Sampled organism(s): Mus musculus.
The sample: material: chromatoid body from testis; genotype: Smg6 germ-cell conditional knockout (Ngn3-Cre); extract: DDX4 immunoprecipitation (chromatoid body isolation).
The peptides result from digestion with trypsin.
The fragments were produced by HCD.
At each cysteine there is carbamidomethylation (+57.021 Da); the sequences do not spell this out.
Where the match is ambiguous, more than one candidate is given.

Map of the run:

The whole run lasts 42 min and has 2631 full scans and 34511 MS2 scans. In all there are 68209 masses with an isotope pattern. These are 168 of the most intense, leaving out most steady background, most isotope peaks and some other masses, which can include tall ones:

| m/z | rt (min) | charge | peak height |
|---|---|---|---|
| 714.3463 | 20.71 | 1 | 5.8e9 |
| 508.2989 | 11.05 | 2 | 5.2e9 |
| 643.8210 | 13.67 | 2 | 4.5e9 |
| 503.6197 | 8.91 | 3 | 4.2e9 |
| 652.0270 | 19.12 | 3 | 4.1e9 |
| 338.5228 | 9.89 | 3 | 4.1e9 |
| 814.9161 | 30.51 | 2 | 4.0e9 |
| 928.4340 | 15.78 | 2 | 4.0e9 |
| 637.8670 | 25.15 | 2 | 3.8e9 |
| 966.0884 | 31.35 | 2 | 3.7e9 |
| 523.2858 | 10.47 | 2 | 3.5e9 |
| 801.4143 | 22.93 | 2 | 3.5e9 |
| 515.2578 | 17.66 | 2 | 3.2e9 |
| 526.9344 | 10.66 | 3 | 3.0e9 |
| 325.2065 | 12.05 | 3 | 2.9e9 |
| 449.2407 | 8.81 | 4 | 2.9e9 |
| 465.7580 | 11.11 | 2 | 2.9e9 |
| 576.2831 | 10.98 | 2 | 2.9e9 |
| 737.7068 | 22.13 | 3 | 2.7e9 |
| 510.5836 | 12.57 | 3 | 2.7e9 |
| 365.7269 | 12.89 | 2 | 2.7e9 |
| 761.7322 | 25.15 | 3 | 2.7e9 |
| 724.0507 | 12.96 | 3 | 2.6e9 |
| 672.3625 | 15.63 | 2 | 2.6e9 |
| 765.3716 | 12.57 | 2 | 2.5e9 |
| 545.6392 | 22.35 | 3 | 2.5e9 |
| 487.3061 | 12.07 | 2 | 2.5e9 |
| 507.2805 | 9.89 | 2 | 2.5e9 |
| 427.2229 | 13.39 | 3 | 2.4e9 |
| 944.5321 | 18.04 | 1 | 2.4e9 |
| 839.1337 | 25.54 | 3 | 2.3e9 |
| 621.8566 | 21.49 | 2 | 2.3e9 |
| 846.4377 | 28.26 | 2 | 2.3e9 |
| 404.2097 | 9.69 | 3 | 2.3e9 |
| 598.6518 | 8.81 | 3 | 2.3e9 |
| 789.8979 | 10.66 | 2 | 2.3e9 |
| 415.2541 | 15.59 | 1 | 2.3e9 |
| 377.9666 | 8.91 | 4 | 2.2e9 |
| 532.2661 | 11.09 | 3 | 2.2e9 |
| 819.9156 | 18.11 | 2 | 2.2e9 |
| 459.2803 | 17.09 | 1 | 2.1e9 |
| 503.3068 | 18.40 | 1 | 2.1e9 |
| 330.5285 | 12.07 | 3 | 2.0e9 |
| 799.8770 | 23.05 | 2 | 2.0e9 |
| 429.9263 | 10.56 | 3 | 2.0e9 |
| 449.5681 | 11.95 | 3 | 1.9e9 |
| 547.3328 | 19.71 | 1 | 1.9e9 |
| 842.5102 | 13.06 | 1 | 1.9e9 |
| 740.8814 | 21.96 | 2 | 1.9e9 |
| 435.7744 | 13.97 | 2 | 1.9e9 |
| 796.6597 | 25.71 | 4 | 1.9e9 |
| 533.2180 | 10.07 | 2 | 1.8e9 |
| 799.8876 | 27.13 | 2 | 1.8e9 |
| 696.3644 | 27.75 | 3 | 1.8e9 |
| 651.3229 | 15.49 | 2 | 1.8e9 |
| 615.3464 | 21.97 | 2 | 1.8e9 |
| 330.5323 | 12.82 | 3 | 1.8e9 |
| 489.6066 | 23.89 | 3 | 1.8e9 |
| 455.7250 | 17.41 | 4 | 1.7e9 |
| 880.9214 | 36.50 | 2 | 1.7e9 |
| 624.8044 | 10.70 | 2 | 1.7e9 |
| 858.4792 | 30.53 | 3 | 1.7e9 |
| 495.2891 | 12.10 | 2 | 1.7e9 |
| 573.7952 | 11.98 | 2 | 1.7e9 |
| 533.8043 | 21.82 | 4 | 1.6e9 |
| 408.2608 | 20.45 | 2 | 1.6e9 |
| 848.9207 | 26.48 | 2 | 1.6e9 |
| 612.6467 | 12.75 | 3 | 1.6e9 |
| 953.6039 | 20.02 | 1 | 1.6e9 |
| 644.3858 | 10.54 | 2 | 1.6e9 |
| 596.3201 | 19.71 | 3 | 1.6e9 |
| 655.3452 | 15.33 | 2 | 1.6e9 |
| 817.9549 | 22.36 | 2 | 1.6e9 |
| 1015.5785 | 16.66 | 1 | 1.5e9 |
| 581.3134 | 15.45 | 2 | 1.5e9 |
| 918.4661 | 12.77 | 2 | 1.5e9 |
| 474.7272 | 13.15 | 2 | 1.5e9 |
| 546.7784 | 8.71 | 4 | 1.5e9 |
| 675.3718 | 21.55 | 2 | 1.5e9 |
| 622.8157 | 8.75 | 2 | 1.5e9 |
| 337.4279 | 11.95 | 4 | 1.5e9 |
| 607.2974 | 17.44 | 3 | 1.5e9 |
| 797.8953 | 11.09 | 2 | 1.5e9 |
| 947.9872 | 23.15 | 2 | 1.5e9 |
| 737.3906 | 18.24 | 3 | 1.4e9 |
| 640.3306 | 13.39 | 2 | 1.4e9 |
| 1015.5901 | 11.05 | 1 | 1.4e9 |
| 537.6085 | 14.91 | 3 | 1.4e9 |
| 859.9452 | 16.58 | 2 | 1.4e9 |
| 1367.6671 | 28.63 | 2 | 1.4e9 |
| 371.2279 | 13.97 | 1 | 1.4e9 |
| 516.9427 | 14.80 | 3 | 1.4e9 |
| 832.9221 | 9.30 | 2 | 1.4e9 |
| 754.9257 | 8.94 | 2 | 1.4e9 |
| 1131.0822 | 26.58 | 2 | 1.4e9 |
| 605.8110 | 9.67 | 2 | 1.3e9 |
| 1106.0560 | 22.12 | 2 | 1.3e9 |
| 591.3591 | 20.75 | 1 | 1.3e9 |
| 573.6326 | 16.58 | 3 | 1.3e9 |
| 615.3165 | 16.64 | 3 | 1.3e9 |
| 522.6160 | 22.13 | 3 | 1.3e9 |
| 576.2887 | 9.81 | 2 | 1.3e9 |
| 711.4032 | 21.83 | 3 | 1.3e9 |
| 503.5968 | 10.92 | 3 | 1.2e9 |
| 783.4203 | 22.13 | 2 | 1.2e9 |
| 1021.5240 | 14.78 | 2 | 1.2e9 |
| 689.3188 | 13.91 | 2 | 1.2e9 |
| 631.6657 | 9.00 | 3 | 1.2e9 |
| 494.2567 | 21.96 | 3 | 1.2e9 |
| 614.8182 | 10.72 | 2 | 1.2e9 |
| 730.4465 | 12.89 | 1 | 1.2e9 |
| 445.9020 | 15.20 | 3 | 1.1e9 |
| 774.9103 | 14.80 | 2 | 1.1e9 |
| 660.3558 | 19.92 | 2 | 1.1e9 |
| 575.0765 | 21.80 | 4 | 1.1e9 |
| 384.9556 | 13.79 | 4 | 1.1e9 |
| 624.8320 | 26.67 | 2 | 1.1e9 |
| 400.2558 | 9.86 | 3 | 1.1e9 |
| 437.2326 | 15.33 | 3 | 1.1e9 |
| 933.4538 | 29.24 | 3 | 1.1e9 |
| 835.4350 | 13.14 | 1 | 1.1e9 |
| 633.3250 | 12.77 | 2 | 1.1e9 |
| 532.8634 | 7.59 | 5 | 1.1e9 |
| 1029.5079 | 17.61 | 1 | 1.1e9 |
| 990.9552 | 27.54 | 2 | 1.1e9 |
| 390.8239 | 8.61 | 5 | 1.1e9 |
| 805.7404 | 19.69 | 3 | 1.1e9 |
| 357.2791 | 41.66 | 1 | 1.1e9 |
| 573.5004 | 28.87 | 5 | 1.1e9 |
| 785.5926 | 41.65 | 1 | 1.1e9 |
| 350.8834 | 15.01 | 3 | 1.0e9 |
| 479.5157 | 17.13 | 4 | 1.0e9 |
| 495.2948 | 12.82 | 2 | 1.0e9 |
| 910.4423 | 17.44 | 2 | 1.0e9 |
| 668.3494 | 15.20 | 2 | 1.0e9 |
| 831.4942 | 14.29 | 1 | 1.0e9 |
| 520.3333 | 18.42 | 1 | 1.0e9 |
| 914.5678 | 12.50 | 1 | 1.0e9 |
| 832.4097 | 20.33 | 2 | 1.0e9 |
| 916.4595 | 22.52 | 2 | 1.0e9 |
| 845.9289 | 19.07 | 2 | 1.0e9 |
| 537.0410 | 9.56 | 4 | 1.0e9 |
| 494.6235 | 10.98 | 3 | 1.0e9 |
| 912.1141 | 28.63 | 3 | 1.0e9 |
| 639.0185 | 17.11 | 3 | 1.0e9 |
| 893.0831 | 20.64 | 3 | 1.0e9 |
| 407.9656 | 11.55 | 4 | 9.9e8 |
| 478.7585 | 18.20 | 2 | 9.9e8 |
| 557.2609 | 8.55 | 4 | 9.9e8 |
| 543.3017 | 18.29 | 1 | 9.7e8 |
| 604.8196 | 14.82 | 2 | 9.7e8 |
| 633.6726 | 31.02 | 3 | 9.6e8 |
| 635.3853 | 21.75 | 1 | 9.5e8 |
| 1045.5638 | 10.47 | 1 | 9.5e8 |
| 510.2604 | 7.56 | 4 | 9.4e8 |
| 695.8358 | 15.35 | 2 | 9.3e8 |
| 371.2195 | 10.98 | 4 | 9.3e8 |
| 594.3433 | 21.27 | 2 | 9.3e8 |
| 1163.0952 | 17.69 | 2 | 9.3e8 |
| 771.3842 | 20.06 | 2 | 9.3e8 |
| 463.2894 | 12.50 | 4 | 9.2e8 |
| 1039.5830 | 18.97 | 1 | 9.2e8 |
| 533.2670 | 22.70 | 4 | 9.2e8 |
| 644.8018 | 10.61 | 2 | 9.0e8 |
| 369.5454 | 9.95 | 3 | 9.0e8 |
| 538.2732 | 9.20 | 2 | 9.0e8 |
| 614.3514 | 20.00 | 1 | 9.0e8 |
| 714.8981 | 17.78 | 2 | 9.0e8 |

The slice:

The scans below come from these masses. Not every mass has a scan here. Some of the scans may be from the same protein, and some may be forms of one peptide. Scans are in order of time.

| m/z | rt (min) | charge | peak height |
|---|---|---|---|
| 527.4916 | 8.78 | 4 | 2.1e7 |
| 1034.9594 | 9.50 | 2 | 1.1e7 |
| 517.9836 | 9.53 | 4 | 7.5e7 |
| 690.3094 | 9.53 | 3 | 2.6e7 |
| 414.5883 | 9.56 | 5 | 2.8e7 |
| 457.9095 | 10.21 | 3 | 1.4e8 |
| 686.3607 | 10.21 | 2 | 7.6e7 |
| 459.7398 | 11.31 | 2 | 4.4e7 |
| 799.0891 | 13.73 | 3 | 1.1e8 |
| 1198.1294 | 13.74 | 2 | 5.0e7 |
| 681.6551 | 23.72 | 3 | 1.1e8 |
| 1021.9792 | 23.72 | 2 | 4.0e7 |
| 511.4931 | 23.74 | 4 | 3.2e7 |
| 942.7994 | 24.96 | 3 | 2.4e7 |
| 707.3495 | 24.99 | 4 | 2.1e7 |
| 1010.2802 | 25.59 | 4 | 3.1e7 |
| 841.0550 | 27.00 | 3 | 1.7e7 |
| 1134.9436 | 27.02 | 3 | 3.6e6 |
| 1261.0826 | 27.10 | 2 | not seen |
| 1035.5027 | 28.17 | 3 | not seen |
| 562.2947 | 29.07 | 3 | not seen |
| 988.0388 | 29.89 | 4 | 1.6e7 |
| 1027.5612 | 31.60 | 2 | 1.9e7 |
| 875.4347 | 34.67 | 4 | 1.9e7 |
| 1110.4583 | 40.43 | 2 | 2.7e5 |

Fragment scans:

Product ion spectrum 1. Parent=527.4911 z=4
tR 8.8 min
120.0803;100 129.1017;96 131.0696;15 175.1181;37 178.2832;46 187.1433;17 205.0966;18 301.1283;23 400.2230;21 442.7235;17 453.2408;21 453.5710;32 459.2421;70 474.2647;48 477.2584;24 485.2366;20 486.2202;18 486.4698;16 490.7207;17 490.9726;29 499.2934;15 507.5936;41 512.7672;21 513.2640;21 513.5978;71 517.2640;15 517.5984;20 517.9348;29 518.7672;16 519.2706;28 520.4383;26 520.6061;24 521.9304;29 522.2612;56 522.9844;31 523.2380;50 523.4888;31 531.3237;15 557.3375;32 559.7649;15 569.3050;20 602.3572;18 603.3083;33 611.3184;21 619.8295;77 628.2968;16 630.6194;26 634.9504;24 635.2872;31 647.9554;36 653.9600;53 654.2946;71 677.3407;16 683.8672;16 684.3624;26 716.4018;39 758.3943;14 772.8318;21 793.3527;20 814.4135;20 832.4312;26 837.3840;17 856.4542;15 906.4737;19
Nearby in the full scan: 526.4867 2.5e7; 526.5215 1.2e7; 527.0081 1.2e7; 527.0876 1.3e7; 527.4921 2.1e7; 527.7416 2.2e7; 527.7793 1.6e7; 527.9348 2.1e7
Best hit: FGTEKCEHEEEKEGLER
Assignment confidence: 99%
Fragment matches:
- imm. F, 120.0803
- y1, 175.1181
- b2, 205.0966
- y3-NH3, 400.2230
- y4, 474.2647
- y16^4, 490.7207
- y16^4+i, 490.9726
- precursor-H2O^4, 522.9844
- precursor-NH3^4, 523.2380
- precursor-NH3^4+i, 523.4888
- y9^2, 559.7649
- y5, 603.3083
- y10^2, 628.2968
- y15^3, 634.9504
- y15^3+i, 635.2872
- y16^3, 653.9600
- y16^3+i, 654.2946
- y12^2, 772.8318

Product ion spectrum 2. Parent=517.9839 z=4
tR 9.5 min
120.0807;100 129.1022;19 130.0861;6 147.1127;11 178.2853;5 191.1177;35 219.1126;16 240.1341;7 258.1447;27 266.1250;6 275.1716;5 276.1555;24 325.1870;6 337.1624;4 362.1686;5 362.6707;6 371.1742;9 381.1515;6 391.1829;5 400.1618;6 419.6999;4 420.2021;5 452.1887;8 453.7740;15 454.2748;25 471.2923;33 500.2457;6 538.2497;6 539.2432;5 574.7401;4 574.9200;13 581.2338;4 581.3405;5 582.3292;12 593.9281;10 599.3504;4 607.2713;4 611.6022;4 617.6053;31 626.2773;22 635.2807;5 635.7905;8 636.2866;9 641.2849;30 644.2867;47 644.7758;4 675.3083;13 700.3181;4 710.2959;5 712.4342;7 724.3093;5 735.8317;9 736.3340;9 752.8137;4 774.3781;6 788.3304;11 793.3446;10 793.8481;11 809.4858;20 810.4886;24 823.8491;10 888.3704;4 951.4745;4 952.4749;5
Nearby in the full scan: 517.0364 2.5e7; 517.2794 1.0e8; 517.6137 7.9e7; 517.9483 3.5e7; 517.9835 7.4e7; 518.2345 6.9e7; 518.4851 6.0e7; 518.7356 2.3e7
Best hit: FAAGHDAEGSQSHVHFDEK
Assignment confidence: 99%
Fragment matches:
- imm. F, 120.0807
- y1-H2O, 129.1022
- y1-NH3, 130.0861
- y1, 147.1127
- a2, 191.1177
- b2, 219.1126
- y2-H2O, 258.1447
- int. AGH, 266.1250
- y2, 276.1555
- int. AAGH, 337.1624
- int. AGHD, 381.1515
- y3, 391.1829
- int. HFD, 400.1618
- y4, 538.2497
- y15^3, 574.9200
- y16^3, 593.9281
- y17^3, 617.6053
- y11^2, 635.7905
- y11^2+i, 636.2866
- y18^3, 641.2849
- y5, 675.3083
- y12^2, 700.3181
- y13^2, 735.8317
- y13^2+i, 736.3340
- y6, 774.3781
- y14^2, 793.3446
- y14^2+i, 793.8481
- b17-H2O^2, 888.3704
Probably co-isolated: KPEDSSPPLQPVQK, 3+, precursor 517.28. Ions: y2 275.1716, y4 471.2923, y5 599.3504, b6 644.2867, y6 712.4342, y7 809.4858, b9 951.4745

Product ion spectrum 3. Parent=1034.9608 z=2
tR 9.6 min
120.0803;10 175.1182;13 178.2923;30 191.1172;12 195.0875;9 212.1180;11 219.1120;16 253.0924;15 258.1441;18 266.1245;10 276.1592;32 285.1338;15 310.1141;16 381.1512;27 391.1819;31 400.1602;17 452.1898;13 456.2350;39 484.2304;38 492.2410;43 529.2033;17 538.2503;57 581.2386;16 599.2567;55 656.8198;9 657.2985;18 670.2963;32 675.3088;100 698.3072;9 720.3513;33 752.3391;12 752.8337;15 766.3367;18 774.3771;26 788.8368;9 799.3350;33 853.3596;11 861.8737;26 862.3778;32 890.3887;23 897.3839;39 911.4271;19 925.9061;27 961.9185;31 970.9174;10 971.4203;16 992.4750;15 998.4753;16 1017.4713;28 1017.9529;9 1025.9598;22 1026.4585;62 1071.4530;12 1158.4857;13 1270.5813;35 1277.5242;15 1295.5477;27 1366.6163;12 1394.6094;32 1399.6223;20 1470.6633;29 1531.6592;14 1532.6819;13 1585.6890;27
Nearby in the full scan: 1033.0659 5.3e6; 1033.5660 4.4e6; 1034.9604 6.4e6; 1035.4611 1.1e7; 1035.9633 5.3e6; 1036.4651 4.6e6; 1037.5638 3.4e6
Same neutral mass as scan 2, at another charge and at about the same time. Shared peaks include that scan's b2, y3, y4, y5 and y6.
Best hit: FAAGHDAEGSQSHVHFDEK
Assignment confidence: 99%
Fragment matches:
- imm. F, 120.0803
- a2, 191.1172
- int. GH, 195.0875
- b2, 219.1120
- int. HD, 253.0924
- y2-H2O, 258.1441
- int. AGH, 266.1245
- int. HF, 285.1338
- int. GHD, 310.1141
- int. AGHD, 381.1512
- y3, 391.1819
- int. HFD, 400.1602
- a5, 456.2350
- b5, 484.2304
- int. HFDE, 529.2033
- y4, 538.2503
- b6, 599.2567
- y5-H2O, 657.2985
- b7, 670.2963
- y5, 675.3088
- b15^2, 766.3367
- y6, 774.3771
- b8, 799.3350
- y15-NH3^2, 853.3596
- y15^2, 861.8737
- y15^2+i, 862.3778
- y16^2, 890.3887
- b17^2, 897.3839
- y17^2, 925.9061
- y8, 998.4753
- precursor-H2O^2, 1025.9598
- b11, 1071.4530
- b12, 1158.4857
- y11, 1270.5813
- b13-H2O, 1277.5242
- b13, 1295.5477
- a14, 1366.6163
- b14, 1394.6094
- y12, 1399.6223
- y13, 1470.6633
- b15, 1531.6592
- y14, 1585.6890

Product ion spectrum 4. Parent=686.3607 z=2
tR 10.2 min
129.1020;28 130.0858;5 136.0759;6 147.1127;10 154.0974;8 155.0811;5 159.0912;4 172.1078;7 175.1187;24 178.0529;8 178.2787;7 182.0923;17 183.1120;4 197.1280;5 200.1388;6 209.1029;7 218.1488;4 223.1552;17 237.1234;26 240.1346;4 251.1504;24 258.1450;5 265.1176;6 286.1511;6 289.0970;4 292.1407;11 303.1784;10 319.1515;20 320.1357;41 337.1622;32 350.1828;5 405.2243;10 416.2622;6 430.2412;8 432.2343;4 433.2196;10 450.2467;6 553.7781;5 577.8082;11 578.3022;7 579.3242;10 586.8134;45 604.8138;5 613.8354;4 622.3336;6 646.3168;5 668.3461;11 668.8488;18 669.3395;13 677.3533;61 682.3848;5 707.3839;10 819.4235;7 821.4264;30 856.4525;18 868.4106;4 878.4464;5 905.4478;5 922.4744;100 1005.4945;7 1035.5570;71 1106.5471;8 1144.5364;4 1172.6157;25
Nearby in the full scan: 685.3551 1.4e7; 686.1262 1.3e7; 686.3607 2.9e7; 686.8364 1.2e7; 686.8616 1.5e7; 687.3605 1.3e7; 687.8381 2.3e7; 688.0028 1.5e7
Best hit: QAHLTNQYIQR
Assignment confidence: 99%
Fragment matches:
- imm. Y, 136.0759
- a2, 172.1078
- y1, 175.1187
- b2-H2O, 182.0923
- int. AH, 209.1029
- int. HL-CO, 223.1552
- int. HL, 251.1504
- y2-NH3, 286.1511
- y2, 303.1784
- b3-H2O, 319.1515
- b3-NH3, 320.1357
- b3, 337.1622
- y3, 416.2622
- b4-H2O, 432.2343
- b4-NH3, 433.2196
- b4, 450.2467
- y9-H2O^2, 577.8082
- y9-NH3^2, 578.3022
- y4, 579.3242
- y9^2, 586.8134
- y10^2, 622.3336
- precursor-H2O^2, 677.3533
- y5, 707.3839
- y6, 821.4264
- y7-NH3, 905.4478
- y7, 922.4744
- y8, 1035.5570
- y9, 1172.6157

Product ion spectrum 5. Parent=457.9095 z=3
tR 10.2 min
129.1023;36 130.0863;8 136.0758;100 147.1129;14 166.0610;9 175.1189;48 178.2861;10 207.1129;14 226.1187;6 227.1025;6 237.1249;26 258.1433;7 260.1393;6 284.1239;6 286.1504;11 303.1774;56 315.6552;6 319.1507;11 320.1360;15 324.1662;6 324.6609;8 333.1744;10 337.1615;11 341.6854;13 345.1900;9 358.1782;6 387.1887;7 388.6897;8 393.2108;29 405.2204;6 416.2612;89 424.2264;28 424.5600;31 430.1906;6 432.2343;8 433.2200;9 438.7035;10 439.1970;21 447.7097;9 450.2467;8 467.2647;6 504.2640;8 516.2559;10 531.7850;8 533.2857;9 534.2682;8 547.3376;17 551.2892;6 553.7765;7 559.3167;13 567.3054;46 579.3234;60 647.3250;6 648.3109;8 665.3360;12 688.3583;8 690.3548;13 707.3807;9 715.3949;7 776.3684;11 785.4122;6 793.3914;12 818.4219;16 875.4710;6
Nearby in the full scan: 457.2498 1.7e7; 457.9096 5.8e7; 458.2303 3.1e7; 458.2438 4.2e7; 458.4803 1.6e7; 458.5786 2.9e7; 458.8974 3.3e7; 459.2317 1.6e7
The same neutral mass as scan 4, at another charge and at about the same time. The peaks in common include scan 4's b3, b4, y1, y2, y3, y4 and y5.
Best hit: QAHLTNQYIQR
Assignment confidence: 99%
Fragment matches:
- imm. Y, 136.0758
- y1, 175.1189
- y2-NH3, 286.1504
- y2, 303.1774
- b3-H2O, 319.1507
- b3-NH3, 320.1360
- b6-H2O^2, 324.1662
- b6-NH3^2, 324.6609
- b6^2, 333.1744
- b3, 337.1615
- b7-NH3^2, 388.6897
- y3, 416.2612
- b4-H2O, 432.2343
- b4-NH3, 433.2200
- b4, 450.2467
- b5-H2O, 533.2857
- b5-NH3, 534.2682
- b5, 551.2892
- y4, 579.3234
- b6-H2O, 647.3250
- b6-NH3, 648.3109
- b6, 665.3360
- y5-NH3, 690.3548
- y5, 707.3807
- b7-NH3, 776.3684
- b7, 793.3914
Probably co-isolated: GAPEGVIDR, 2+, precursor 457.24. Ions: b3 226.1187, y5 559.3167, y6 688.3583, y7 785.4122

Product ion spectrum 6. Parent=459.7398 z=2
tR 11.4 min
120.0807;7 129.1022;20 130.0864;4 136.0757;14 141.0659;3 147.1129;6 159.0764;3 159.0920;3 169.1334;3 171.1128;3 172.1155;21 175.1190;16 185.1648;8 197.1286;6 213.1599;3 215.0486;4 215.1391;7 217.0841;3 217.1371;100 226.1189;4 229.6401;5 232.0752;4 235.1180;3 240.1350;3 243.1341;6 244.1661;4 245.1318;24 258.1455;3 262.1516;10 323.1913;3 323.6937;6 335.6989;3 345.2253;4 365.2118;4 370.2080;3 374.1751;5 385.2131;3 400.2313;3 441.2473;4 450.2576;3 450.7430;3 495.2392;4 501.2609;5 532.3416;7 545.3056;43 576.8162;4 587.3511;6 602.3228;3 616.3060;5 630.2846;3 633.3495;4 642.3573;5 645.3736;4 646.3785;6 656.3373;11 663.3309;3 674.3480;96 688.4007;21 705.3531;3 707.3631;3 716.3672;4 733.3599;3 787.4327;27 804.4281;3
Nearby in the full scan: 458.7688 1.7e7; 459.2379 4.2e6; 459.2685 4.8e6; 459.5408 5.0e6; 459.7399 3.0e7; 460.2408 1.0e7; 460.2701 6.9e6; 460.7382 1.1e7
Best hit: MLESPVSR
Assignment confidence: 99%
Fragment matches:
- int. PV-CO, 169.1334
- y1, 175.1190
- int. PV, 197.1286
- int. LE-CO, 215.1391
- int. ES, 217.0841
- a2, 217.1371
- y4^2, 229.6401
- int. LE, 243.1341
- b2, 245.1318
- y2, 262.1516
- b3, 374.1751
- y7-H2O^2, 385.2131
- y4-NH3, 441.2473
- y5, 545.3056
- y6-H2O, 656.3373
- y6, 674.3480
- y7, 787.4327

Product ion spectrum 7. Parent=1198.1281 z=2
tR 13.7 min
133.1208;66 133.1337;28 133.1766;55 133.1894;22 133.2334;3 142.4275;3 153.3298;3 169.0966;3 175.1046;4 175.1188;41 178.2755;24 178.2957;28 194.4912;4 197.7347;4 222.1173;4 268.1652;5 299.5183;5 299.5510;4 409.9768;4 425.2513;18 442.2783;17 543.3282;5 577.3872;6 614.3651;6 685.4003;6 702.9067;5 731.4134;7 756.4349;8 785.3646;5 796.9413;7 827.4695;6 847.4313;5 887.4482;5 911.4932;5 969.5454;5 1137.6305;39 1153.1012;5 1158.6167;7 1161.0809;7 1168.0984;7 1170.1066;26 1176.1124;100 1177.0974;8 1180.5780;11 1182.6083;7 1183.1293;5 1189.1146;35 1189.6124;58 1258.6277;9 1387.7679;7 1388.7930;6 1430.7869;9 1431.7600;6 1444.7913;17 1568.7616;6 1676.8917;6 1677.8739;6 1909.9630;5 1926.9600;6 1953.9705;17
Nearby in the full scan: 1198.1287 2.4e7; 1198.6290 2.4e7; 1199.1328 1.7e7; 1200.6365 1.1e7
Best hit: VANTSTQTMGPR(me)PAAAAAAATPAVR
Assignment confidence: 90%
Fragment matches:
- int. PA, 169.0966
- y1, 175.1188
- int. PAV, 268.1652
- y4-NH3, 425.2513
- y4, 442.2783
- y5, 543.3282
- y6, 614.3651
- y7, 685.4003
- y15^2, 702.9067
- y16^2, 731.4134
- y8, 756.4349
- b8-H2O, 785.3646
- y17^2, 796.9413
- y9, 827.4695
- b18-NH3^2, 847.4313
- y19^2, 911.4932
- y11, 969.5454
- y13, 1137.6305
- precursor-H2O^2, 1189.1146
- precursor-NH3^2, 1189.6124
- b12, 1258.6277
- y15-NH3, 1387.7679
- y16-NH3, 1444.7913
- b16, 1568.7616
- y18-NH3, 1676.8917
- b21, 1953.9705

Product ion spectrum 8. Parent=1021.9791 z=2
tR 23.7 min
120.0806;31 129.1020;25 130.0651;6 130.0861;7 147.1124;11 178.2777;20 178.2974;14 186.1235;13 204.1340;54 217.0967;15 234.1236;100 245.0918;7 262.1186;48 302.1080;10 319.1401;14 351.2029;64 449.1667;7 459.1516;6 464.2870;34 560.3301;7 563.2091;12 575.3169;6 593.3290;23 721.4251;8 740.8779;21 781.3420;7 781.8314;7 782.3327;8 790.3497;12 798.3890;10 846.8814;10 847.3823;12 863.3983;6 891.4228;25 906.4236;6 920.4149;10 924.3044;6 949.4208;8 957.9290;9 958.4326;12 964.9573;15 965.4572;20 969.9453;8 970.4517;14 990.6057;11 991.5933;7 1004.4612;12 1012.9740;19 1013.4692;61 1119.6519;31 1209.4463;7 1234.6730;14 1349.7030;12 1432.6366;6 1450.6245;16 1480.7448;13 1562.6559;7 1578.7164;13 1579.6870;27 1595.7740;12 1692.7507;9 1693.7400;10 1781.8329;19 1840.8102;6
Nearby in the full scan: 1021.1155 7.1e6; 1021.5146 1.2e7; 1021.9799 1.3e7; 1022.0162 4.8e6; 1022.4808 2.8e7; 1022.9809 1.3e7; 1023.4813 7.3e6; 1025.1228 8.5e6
Best hit: NFGEDMDDERLKELFGK
Assignment confidence: 99%
Fragment matches:
- imm. F, 120.0806
- y1-H2O, 129.1020
- y1-NH3, 130.0861
- y1, 147.1124
- y2-H2O, 186.1235
- y2, 204.1340
- a2, 234.1236
- b2-NH3, 245.0918
- b2, 262.1186
- b3, 319.1401
- y3, 351.2029
- int. FGED, 449.1667
- y4, 464.2870
- y9^2, 560.3301
- b5, 563.2091
- y5-H2O, 575.3169
- y5, 593.3290
- y6, 721.4251
- y12^2, 740.8779
- b13-NH3^2, 781.8314
- b13-NH3^2+i, 782.3327
- y13^2, 798.3890
- b14^2, 846.8814
- b14^2+i, 847.3823
- y15^2, 891.4228
- b15^2, 920.4149
- b8, 924.3044
- y16^2, 964.9573
- y16^2+i, 965.4572
- y8, 990.6057
- precursor-H2O^2, 1012.9740
- precursor-NH3^2, 1013.4692
- y9, 1119.6519
- b10, 1209.4463
- y10, 1234.6730
- y11, 1349.7030
- b12, 1450.6245
- y12, 1480.7448
- b13-NH3, 1562.6559
- y13, 1595.7740
- b14, 1692.7507
- b14+i, 1693.7400
- y15, 1781.8329

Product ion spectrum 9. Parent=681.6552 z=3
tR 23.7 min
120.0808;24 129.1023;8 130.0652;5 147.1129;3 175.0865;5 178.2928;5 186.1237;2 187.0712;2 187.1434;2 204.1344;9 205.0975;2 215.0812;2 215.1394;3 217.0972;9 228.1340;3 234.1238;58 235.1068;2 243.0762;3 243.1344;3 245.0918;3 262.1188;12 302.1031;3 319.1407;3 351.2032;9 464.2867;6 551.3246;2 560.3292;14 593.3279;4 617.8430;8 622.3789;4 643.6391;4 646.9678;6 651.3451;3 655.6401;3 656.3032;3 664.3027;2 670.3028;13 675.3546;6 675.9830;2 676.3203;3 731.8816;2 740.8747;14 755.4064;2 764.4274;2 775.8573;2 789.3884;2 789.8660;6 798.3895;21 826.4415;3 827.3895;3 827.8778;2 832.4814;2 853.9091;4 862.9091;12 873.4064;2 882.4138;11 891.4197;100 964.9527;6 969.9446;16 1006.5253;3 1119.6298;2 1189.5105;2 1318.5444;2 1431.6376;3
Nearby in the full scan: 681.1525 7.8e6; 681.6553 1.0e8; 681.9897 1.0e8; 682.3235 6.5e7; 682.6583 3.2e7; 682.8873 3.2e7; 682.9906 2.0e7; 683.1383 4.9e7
The same neutral mass as scan 8, at another charge and at about the same time. Recurring here: scan 8's y3, y4, y5, y9^2, y12^2, y13^2, y15^2 and y16^2.
Best hit: NFGEDMDDERLKELFGK
Assignment confidence: 99%
Fragment matches:
- imm. F, 120.0808
- y1-H2O, 129.1023
- y1, 147.1129
- y2-H2O, 186.1237
- int. GE, 187.0712
- y2, 204.1344
- int. FG, 205.0975
- int. EL-CO, 215.1394
- a2, 234.1238
- int. EL, 243.1344
- b2-NH3, 245.0918
- b2, 262.1188
- b3, 319.1407
- y3, 351.2032
- y4, 464.2867
- y9-H2O^2, 551.3246
- y9^2, 560.3292
- y5, 593.3279
- y10^2, 617.8430
- y16^3, 643.6391
- y11^2, 675.3546
- precursor-NH3^3, 675.9830
- precursor-NH3^3+i, 676.3203
- y12^2, 740.8747
- y13-H2O^2, 789.3884
- y13-NH3^2, 789.8660
- y13^2, 798.3895
- y14-H2O^2, 853.9091
- y14^2, 862.9091
- y15-H2O^2, 882.4138
- y15^2, 891.4197
- y16^2, 964.9527

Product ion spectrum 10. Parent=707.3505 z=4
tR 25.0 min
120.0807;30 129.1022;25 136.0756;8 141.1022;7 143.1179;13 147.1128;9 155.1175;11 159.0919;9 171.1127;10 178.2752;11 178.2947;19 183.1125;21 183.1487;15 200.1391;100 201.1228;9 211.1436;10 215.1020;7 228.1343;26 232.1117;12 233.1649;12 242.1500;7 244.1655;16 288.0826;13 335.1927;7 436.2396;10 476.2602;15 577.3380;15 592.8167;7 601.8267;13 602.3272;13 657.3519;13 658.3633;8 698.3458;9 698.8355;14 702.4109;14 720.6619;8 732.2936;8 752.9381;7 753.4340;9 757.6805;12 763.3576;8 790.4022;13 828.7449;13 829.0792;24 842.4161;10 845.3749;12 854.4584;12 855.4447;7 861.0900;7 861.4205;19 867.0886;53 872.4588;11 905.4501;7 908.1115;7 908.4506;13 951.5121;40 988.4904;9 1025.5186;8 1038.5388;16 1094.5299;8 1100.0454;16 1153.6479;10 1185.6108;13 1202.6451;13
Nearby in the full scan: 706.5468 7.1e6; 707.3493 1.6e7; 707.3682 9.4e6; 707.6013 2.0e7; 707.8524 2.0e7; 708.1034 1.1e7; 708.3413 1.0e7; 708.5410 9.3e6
Best hit: NLDDGIDDERLQKEFSPFGTITSTK
Assignment confidence: 90%
Fragment matches:
- imm. F, 120.0807
- y1-H2O, 129.1022
- int. GI-CO, 143.1179
- y1, 147.1128
- y3-H2O^2, 159.0919
- int. GI, 171.1127
- a2, 200.1391
- b2, 228.1343
- int. LQ, 242.1500
- int. DDG, 288.0826
- y3, 335.1927
- y4, 436.2396
- y9^2, 476.2602
- y21^3, 790.4022
- y22^3, 828.7449
- y22^3+i, 829.0792
- y8, 854.4584
- y23^3, 867.0886
- y9, 951.5121
- y10, 1038.5388
- y19^2, 1100.0454
- y11, 1185.6108

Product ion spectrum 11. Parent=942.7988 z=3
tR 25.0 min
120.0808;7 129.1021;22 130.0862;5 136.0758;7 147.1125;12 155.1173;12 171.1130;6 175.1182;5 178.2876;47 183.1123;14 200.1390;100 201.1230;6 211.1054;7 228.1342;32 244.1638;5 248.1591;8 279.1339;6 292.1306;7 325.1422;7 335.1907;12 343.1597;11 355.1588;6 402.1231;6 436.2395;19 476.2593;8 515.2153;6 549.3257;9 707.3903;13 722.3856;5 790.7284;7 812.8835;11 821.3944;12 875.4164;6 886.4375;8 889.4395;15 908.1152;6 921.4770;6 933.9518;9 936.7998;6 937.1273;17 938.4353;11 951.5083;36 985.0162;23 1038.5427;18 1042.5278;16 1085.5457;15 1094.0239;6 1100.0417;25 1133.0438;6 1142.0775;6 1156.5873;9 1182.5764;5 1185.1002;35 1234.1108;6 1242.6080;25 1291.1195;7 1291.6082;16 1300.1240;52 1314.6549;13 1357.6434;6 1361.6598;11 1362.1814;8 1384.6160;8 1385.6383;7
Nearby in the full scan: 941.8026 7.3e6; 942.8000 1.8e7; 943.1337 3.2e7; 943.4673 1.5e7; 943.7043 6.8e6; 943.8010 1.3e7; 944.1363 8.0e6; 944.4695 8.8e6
Same neutral mass as scan 10, in a different charge state and at about the same time. The peaks in common include that scan's b2, y1, y3, y4, y9, y9^2, y10 and y19^2.
Best hit: NLDDGIDDERLQKEFSPFGTITSTK
Assignment confidence: 99%
Fragment matches:
- imm. F, 120.0808
- y1-H2O, 129.1021
- y1-NH3, 130.0862
- y1, 147.1125
- int. GI, 171.1130
- a2, 200.1390
- b2-NH3, 211.1054
- b2, 228.1342
- y2, 248.1591
- y3, 335.1907
- b3, 343.1597
- y4, 436.2395
- y9^2, 476.2593
- b5, 515.2153
- y5, 549.3257
- y7, 707.3903
- b14-NH3^2, 812.8835
- b14^2, 821.3944
- precursor-H2O^3, 936.7998
- precursor-NH3^3, 937.1273
- b16^2, 938.4353
- y9, 951.5083
- y17^2, 985.0162
- y10, 1038.5427
- y18^2, 1042.5278
- y19^2, 1100.0417
- y20^2, 1156.5873
- y21^2, 1185.1002
- y22-NH3^2, 1234.1108
- y22^2, 1242.6080
- y23-H2O^2, 1291.1195
- y23-NH3^2, 1291.6082
- y23^2, 1300.1240
- y12, 1314.6549
- b12, 1384.6160

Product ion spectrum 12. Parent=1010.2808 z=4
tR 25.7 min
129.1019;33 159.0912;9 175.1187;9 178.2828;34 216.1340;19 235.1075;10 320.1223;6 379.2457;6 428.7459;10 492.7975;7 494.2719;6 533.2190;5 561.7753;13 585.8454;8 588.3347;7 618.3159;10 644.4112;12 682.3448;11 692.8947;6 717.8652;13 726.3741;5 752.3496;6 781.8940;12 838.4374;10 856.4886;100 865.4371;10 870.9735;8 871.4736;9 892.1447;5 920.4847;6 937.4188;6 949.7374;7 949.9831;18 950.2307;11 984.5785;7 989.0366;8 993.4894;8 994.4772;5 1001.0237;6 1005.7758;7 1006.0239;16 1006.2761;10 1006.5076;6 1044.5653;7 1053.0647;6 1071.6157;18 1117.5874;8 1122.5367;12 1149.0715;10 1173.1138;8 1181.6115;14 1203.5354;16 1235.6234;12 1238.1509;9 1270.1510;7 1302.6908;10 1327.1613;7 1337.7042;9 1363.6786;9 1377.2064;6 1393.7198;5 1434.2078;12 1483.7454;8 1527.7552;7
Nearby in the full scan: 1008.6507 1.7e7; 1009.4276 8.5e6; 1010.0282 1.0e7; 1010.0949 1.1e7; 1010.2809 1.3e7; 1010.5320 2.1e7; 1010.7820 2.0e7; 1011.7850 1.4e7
Best hit: unknown

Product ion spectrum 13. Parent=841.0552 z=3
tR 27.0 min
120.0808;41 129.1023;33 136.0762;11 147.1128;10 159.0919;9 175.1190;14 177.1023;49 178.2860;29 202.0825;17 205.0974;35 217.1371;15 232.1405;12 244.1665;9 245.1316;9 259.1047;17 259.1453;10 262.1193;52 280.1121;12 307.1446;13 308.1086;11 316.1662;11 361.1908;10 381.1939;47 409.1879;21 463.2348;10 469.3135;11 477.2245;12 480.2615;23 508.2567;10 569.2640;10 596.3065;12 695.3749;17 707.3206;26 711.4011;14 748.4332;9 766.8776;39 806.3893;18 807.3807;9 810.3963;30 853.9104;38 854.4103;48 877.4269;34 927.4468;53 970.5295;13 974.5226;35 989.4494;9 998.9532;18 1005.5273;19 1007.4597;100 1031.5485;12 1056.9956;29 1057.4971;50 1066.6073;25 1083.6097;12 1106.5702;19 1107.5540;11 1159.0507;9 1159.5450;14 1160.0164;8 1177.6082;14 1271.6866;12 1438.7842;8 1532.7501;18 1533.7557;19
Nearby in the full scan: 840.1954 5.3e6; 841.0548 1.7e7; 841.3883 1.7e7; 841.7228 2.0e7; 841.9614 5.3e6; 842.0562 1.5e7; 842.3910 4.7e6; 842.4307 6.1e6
Best hit: GFGFVCFSSPEEATKAVTEMNGR
Assignment confidence: 99%
Fragment matches:
- imm. F, 120.0808
- y1, 175.1190
- a2, 177.1023
- b2, 205.0974
- y2, 232.1405
- b3, 262.1193
- int. CF-CO, 280.1121
- int. CF, 308.1086
- a4, 381.1939
- b4, 409.1879
- y4, 477.2245
- a5, 480.2615
- b5, 508.2567
- y6, 707.3206
- y14^2, 766.8776
- y7, 806.3893
- y15^2, 810.3963
- y16^2, 853.9104
- y16^2+i, 854.4103
- y8, 877.4269
- y17^2, 927.4468
- y18-NH3^2, 998.9532
- y9, 1005.5273
- y18^2, 1007.4597
- y19^2, 1056.9956
- y19^2+i, 1057.4971
- y10, 1106.5702
- y21^2, 1159.0507
- y21^2+i, 1159.5450
- y11, 1177.6082
- y14, 1532.7501
- y14+i, 1533.7557

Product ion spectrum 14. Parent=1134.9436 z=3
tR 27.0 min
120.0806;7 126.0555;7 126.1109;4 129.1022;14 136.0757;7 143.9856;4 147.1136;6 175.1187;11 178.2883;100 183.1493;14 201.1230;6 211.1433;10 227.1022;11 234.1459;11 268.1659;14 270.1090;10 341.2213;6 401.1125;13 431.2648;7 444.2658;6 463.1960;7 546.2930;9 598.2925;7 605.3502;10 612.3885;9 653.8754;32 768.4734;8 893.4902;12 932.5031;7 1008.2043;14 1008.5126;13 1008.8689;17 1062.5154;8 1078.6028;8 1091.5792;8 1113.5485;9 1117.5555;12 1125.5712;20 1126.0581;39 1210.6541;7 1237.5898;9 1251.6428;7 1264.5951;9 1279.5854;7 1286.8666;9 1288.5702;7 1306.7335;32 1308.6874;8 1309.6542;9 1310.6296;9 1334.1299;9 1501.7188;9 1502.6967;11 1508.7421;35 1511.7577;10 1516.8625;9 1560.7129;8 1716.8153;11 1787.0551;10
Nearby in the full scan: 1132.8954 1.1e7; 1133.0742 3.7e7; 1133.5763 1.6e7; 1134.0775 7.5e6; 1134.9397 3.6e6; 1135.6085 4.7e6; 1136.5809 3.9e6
Best hit: GIPLPTGDTSPEPELLPGDPLPPPKEVIN(deam)GNIK
Assignment confidence: 90%
Fragment matches:
- y1-H2O, 129.1022
- y1, 147.1136
- b3, 268.1659
- y4, 431.2648
- y5, 546.2930
- y11^2, 605.3502
- y12^2, 653.8754
- y17^2, 893.4902
- y12, 1306.7335
- y29^2, 1511.7577
- y14, 1516.8625

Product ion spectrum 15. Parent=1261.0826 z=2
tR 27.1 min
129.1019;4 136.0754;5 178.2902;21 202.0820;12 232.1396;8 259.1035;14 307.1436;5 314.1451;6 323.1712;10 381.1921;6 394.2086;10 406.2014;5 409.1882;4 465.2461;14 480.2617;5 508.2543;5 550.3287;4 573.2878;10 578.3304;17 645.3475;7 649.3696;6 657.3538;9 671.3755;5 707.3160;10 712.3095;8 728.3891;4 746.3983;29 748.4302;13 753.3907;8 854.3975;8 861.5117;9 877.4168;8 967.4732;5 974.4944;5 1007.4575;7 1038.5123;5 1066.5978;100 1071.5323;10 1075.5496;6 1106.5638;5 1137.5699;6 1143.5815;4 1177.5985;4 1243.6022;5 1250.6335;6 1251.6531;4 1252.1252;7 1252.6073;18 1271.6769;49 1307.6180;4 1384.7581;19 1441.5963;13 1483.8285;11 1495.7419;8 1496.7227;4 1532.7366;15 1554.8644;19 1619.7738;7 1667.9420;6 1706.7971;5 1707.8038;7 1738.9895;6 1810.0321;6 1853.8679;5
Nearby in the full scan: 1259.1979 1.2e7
The same neutral mass as scan 13, at another charge and at about the same time. The peaks in common include that scan's b5, y2, y6, y8, y10, y11, y14 and y18^2.
Best hit: GFGFVCFSSPEEATKAVTEMNGR
Assignment confidence: 90%
Fragment matches:
- y2, 232.1396
- a4, 381.1921
- b4, 409.1882
- a5, 480.2617
- b5, 508.2543
- y6, 707.3160
- y8, 877.4168
- y18^2, 1007.4575
- y10, 1106.5638
- y11, 1177.5985
- y14, 1532.7366
- y15, 1619.7738
- y16, 1706.7971
- y16+i, 1707.8038
- y17, 1853.8679

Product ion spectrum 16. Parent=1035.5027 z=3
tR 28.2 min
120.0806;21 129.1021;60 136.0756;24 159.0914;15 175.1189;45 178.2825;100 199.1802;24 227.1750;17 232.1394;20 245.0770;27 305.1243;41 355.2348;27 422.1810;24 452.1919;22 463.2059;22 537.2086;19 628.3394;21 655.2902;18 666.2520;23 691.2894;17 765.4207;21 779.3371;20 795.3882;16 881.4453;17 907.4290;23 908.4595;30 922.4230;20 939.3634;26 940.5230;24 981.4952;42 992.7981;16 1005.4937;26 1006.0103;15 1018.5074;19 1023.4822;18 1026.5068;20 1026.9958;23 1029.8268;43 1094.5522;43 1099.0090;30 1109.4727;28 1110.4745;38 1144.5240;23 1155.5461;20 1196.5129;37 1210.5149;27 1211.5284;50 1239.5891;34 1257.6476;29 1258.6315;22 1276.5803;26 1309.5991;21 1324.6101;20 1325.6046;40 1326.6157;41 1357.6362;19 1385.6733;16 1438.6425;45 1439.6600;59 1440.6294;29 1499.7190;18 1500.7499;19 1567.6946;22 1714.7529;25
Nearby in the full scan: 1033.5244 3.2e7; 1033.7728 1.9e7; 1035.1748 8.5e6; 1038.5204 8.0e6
Best hit: KYVMSWIKPGMTMIEICEKLEDCSR
Assignment confidence: 90%
Fragment matches:
- imm. Y, 136.0756
- imm. W, 159.0914
- y1, 175.1189
- y3, 422.1810
- y4, 537.2086
- y10^2, 655.2902
- y5, 666.2520
- y6, 779.3371
- b6, 795.3882
- y7, 907.4290
- b7, 908.4595
- y24^3, 992.7981
- b17-NH3^2, 1026.5068
- precursor-NH3^3, 1029.8268
- y18^2, 1099.0090
- y19^2, 1155.5461
- y9, 1196.5129
- y20-H2O^2, 1239.5891
- y10, 1309.5991
- y22^2, 1357.6362
- y11, 1438.6425

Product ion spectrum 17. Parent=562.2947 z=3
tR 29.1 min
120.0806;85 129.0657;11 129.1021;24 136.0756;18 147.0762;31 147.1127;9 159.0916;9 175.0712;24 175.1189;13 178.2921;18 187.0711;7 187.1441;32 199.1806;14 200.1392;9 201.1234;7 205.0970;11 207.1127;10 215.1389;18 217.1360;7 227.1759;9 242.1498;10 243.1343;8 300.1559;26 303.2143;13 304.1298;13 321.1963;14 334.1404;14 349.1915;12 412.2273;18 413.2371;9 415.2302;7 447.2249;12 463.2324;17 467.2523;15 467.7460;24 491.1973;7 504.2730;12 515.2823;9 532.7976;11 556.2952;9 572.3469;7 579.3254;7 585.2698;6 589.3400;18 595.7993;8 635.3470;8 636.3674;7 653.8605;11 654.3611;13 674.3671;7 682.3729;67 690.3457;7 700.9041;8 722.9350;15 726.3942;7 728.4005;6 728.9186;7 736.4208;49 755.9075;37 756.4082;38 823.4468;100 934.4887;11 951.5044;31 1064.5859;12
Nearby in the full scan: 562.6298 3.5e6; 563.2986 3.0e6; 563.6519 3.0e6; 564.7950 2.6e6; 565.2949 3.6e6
Best hit: SSFGELIQPFFEKR
Assignment confidence: 99%
Fragment matches:
- imm. F, 120.0806
- a2, 147.0762
- b2, 175.0712
- y1, 175.1189
- int. GE, 187.0711
- int. LI-CO, 199.1806
- int. FG, 205.0970
- int. EL-CO, 215.1389
- int. LI, 227.1759
- int. IQ, 242.1498
- int. EL, 243.1343
- int. GEL, 300.1559
- y2, 303.2143
- b3-H2O, 304.1298
- int. FGE, 334.1404
- y6^2, 412.2273
- int. GELI, 413.2371
- y3-NH3, 415.2302
- int. FGEL, 447.2249
- y7-H2O^2, 467.2523
- y7-NH3^2, 467.7460
- y12^3, 504.2730
- y8^2, 532.7976
- precursor-H2O^3, 556.2952
- y4, 579.3254
- y9^2, 589.3400
- y10^2, 653.8605
- y10^2+i, 654.3611
- y11^2, 682.3729
- y5, 726.3942
- y12^2, 755.9075
- y12^2+i, 756.4082
- y6, 823.4468
- y7, 951.5044
- y8, 1064.5859

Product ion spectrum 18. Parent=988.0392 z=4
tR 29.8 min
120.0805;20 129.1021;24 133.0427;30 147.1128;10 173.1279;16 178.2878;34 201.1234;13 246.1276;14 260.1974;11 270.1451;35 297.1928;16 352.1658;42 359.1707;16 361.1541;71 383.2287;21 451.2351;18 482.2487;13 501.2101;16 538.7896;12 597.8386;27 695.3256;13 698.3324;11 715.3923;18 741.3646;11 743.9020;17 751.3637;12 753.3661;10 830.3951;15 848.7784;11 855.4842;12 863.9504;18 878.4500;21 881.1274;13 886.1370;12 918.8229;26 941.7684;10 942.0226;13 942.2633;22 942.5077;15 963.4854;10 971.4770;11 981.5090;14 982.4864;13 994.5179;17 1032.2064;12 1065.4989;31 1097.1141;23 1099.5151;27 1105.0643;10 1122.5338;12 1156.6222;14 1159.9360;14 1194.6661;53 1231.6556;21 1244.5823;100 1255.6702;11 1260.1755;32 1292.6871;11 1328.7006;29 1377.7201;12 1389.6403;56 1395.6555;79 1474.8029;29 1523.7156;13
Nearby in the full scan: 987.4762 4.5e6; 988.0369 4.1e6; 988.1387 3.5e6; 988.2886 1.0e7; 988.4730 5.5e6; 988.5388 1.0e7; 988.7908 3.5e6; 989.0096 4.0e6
Best hit: (carb)-AAPAKGENLSLVVHGPGDIRLENYPIPELGPNDVLLK
Assignment confidence: 25%
Fragment matches:
- y1-H2O, 129.1021
- y1, 147.1128
- y2, 260.1974
- b6^2, 270.1451
- int. PAK, 297.1928
- b12^2, 597.8386
- y8, 855.4842
- b9-NH3, 878.4500
- y24^3, 886.1370
- y35^4, 941.7684
- y35^4+i, 942.0226
- b10, 982.4864
- b28^3, 994.5179
- b29^3, 1032.2064
- y19^2, 1097.1141
- y32^3, 1156.6222
- b33^3, 1159.9360
- b12, 1194.6661
- y22^2, 1231.6556
- y23^2, 1260.1755
- y24^2, 1328.7006

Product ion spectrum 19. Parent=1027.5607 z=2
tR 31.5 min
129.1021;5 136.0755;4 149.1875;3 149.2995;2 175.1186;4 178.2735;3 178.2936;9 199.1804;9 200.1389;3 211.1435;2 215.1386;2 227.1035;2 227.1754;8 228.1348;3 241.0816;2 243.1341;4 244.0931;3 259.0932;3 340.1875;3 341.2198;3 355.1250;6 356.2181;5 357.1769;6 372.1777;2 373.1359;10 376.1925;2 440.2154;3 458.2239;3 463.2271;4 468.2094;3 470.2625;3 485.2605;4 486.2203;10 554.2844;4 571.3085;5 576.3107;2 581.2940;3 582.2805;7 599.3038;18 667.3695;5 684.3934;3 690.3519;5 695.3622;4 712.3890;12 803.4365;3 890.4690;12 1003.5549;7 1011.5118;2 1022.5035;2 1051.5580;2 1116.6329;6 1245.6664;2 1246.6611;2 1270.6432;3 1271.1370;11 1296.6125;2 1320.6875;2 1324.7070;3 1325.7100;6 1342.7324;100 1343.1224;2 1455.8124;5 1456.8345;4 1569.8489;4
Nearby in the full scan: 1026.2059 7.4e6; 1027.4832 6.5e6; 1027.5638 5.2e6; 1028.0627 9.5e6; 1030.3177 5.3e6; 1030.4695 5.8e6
Best hit: IIEENIPELLSLNLSSNR
Assignment confidence: 99%
Fragment matches:
- y1, 175.1186
- a2, 199.1804
- int. NI-CO, 200.1389
- int. IP, 211.1435
- int. IE-CO, 215.1386
- int. PE, 227.1035
- b2, 227.1754
- int. NI, 228.1348
- int. EE-H2O, 241.0816
- int. IE, 243.1341
- int. EN, 244.0931
- int. EE, 259.0932
- int. IPE, 340.1875
- int. LNL, 341.2198
- int. EEN-H2O, 355.1250
- b3, 356.2181
- int. ENI, 357.1769
- int. IEE, 372.1777
- int. EEN, 373.1359
- y3, 376.1925
- y4, 463.2271
- b4, 485.2605
- int. IEEN, 486.2203
- a5, 571.3085
- y5, 576.3107
- b5-H2O, 581.2940
- b5-NH3, 582.2805
- b5, 599.3038
- a6, 684.3934
- y6, 690.3519
- b6-NH3, 695.3622
- b6, 712.3890
- y7, 803.4365
- y8, 890.4690
- y9, 1003.5549
- b9, 1051.5580
- y10, 1116.6329
- y11, 1245.6664
- y11+i, 1246.6611
- y12-H2O, 1324.7070
- y12-NH3, 1325.7100
- y12, 1342.7324
- y13, 1455.8124
- y14, 1569.8489

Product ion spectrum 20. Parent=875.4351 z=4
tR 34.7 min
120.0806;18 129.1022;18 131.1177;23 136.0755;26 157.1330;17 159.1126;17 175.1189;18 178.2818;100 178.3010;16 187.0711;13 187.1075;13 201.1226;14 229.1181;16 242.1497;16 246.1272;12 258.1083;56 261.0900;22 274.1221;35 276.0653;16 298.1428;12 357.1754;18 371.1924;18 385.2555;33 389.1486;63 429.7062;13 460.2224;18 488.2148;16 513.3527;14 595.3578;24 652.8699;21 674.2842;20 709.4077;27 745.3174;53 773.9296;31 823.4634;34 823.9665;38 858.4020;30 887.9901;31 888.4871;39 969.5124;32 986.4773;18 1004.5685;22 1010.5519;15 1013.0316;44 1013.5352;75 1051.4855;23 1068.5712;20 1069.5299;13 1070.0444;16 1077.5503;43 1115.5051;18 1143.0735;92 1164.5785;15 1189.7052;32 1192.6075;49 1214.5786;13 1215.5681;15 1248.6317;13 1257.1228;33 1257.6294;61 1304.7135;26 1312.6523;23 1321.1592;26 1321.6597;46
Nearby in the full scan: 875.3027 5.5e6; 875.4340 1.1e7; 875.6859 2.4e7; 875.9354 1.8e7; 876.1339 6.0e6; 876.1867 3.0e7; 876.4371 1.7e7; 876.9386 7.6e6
Best hit: LCDVGEAIQEVMESYEVEIDGKTYQVKPIR
Assignment confidence: 99%
Fragment matches:
- imm. Y, 136.0755
- y1, 175.1189
- int. GE, 187.0711
- int. EV-CO, 201.1226
- int. EV, 229.1181
- int. IQ, 242.1497
- a2, 246.1272
- int. QE, 258.1083
- int. ME, 261.0900
- b2, 274.1221
- int. CD, 276.0653
- int. QEV, 357.1754
- int. IQE, 371.1924
- y3, 385.2555
- b3, 389.1486
- a4, 460.2224
- b4, 488.2148
- y4, 513.3527
- y10^2, 595.3578
- y11^2, 652.8699
- b6, 674.2842
- y12^2, 709.4077
- b7, 745.3174
- y13^2, 773.9296
- y14^2, 823.4634
- y14^2+i, 823.9665
- b8, 858.4020
- y15^2, 887.9901
- y15^2+i, 888.4871
- y16^2, 969.5124
- b9, 986.4773
- y17^2, 1013.0316
- y17^2+i, 1013.5352
- y18-H2O^2, 1068.5712
- y18^2, 1077.5503
- b10, 1115.5051
- y19^2, 1143.0735
- y10, 1189.7052
- y20^2, 1192.6075
- b11, 1214.5786
- y21-NH3^2, 1248.6317
- y21^2, 1257.1228
- y21^2+i, 1257.6294
- y11, 1304.7135
- y22-NH3^2, 1312.6523
- y22^2, 1321.1592
- y22^2+i, 1321.6597

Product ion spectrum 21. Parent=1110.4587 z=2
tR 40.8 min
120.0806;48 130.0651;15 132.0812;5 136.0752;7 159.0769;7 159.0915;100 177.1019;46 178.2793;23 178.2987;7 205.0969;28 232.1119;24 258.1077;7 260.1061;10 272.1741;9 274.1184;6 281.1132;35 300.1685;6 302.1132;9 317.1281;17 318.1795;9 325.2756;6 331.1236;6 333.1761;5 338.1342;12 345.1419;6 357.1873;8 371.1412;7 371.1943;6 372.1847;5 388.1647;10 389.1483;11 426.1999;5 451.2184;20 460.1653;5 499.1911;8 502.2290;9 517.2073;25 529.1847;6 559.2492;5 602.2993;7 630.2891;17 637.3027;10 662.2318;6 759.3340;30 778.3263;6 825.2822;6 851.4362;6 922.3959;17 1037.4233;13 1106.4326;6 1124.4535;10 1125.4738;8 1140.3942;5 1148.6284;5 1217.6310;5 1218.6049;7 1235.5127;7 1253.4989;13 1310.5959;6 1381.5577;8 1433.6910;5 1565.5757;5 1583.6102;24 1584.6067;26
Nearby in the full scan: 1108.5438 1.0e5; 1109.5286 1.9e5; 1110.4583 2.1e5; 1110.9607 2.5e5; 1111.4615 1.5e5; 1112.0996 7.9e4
Best hit: CVGAELEYDSEQSDWLGFD
Assignment confidence: 99%
Fragment matches:
- imm. F, 120.0806
- imm. Y, 136.0752
- imm. W, 159.0915
- int. GF-CO, 177.1019
- int. GF, 205.0969
- a2, 232.1119
- int. EQ, 258.1077
- b2, 260.1061
- int. WL-CO, 272.1741
- int. DW-CO, 274.1184
- y2, 281.1132
- int. WL, 300.1685
- int. DW, 302.1132
- b3, 317.1281
- int. LGF, 318.1795
- int. QSD, 331.1236
- y3, 338.1342
- int. SEQ, 345.1419
- int. GAEL, 371.1943
- b4, 388.1647
- int. SDW, 389.1483
- y4, 451.2184
- int. DSEQ, 460.1653
- int. SDWL, 502.2290
- b5, 517.2073
- a6, 602.2993
- b6, 630.2891
- y5, 637.3027
- b7, 759.3340
- b8, 922.3959
- b9, 1037.4233
- b10, 1124.4535
- b11, 1253.4989
- b12, 1381.5577
- b14, 1583.6102
- b14+i, 1584.6067

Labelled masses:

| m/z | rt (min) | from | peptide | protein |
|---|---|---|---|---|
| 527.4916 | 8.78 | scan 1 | FGTEKCEHEEEKEGLER | Rab3gap1 |
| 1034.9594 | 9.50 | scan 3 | FAAGHDAEGSQSHVHFDEK | Adissp |
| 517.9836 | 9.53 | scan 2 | FAAGHDAEGSQSHVHFDEK | Adissp |
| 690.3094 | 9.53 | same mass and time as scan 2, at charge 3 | FAAGHDAEGSQSHVHFDEK | Adissp |
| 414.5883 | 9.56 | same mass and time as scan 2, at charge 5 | FAAGHDAEGSQSHVHFDEK | Adissp |
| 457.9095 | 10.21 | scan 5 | QAHLTNQYIQR | a variant or close relative of Pabpc1 |
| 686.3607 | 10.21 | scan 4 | QAHLTNQYIQR | a variant or close relative of Pabpc1 |
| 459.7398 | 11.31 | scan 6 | MLESPVSR | a variant or close relative of Pabpc1 |
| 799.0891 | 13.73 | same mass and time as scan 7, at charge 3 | VANTSTQTMGPR(me)PAAAAAAATPAVR | Pabpc1 |
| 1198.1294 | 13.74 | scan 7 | VANTSTQTMGPR(me)PAAAAAAATPAVR | Pabpc1 |
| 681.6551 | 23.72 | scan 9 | NFGEDMDDERLKELFGK | Pabpc1 |
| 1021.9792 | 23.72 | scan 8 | NFGEDMDDERLKELFGK | Pabpc1 |
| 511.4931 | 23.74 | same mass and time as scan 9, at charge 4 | NFGEDMDDERLKELFGK | Pabpc1 |
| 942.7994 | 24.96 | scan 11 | NLDDGIDDERLQKEFSPFGTITSTK | a variant or close relative of Pabpc1 |
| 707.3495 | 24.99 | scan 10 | NLDDGIDDERLQKEFSPFGTITSTK | a variant or close relative of Pabpc1 |
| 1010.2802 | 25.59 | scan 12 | unknown | - |
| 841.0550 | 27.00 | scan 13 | GFGFVCFSSPEEATKAVTEMNGR | Pabpc1 (or a close relative) |
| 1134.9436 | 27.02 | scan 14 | GIPLPTGDTSPEPELLPGDPLPPPKEVIN(deam)GNIK | Eif3g |
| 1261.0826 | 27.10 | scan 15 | GFGFVCFSSPEEATKAVTEMNGR | Pabpc1 (or a close relative) |
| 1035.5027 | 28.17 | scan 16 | KYVMSWIKPGMTMIEICEKLEDCSR | Metap2 |
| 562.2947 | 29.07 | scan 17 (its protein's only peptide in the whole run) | SSFGELIQPFFEKR | Ak8 (rests on one peptide) |
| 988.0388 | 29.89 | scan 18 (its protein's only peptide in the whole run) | (carb)-AAPAKGENLSLVVHGPGDIRLENYPIPELGPNDVLLK (only a guess) | Sord, if the peptide is right (rests on one peptide) |
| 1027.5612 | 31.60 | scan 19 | IIEENIPELLSLNLSSNR | Nxf1 |
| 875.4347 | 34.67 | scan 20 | LCDVGEAIQEVMESYEVEIDGKTYQVKPIR | Metap2 |
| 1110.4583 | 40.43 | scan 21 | CVGAELEYDSEQSDWLGFD | Adissp |

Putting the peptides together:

- Scans 2, 3 and 21: 2 peptides of Adipose-secreted signaling protein (Adissp, Q9D1K7). These scans cover residues 17-35 and 156-174 of its 174 residues.
- Scans 4, 5, 6, 7, 8, 9, 10, 11, 13 and 15: 6 peptides of Polyadenylate-binding protein 1 (Pabpc1, P29341) or of its close relatives.
- Scans 16 and 20: 2 peptides of Methionine aminopeptidase 2 (Metap2, O08663). These scans cover residues 181-205 and 297-326 of its 478 residues.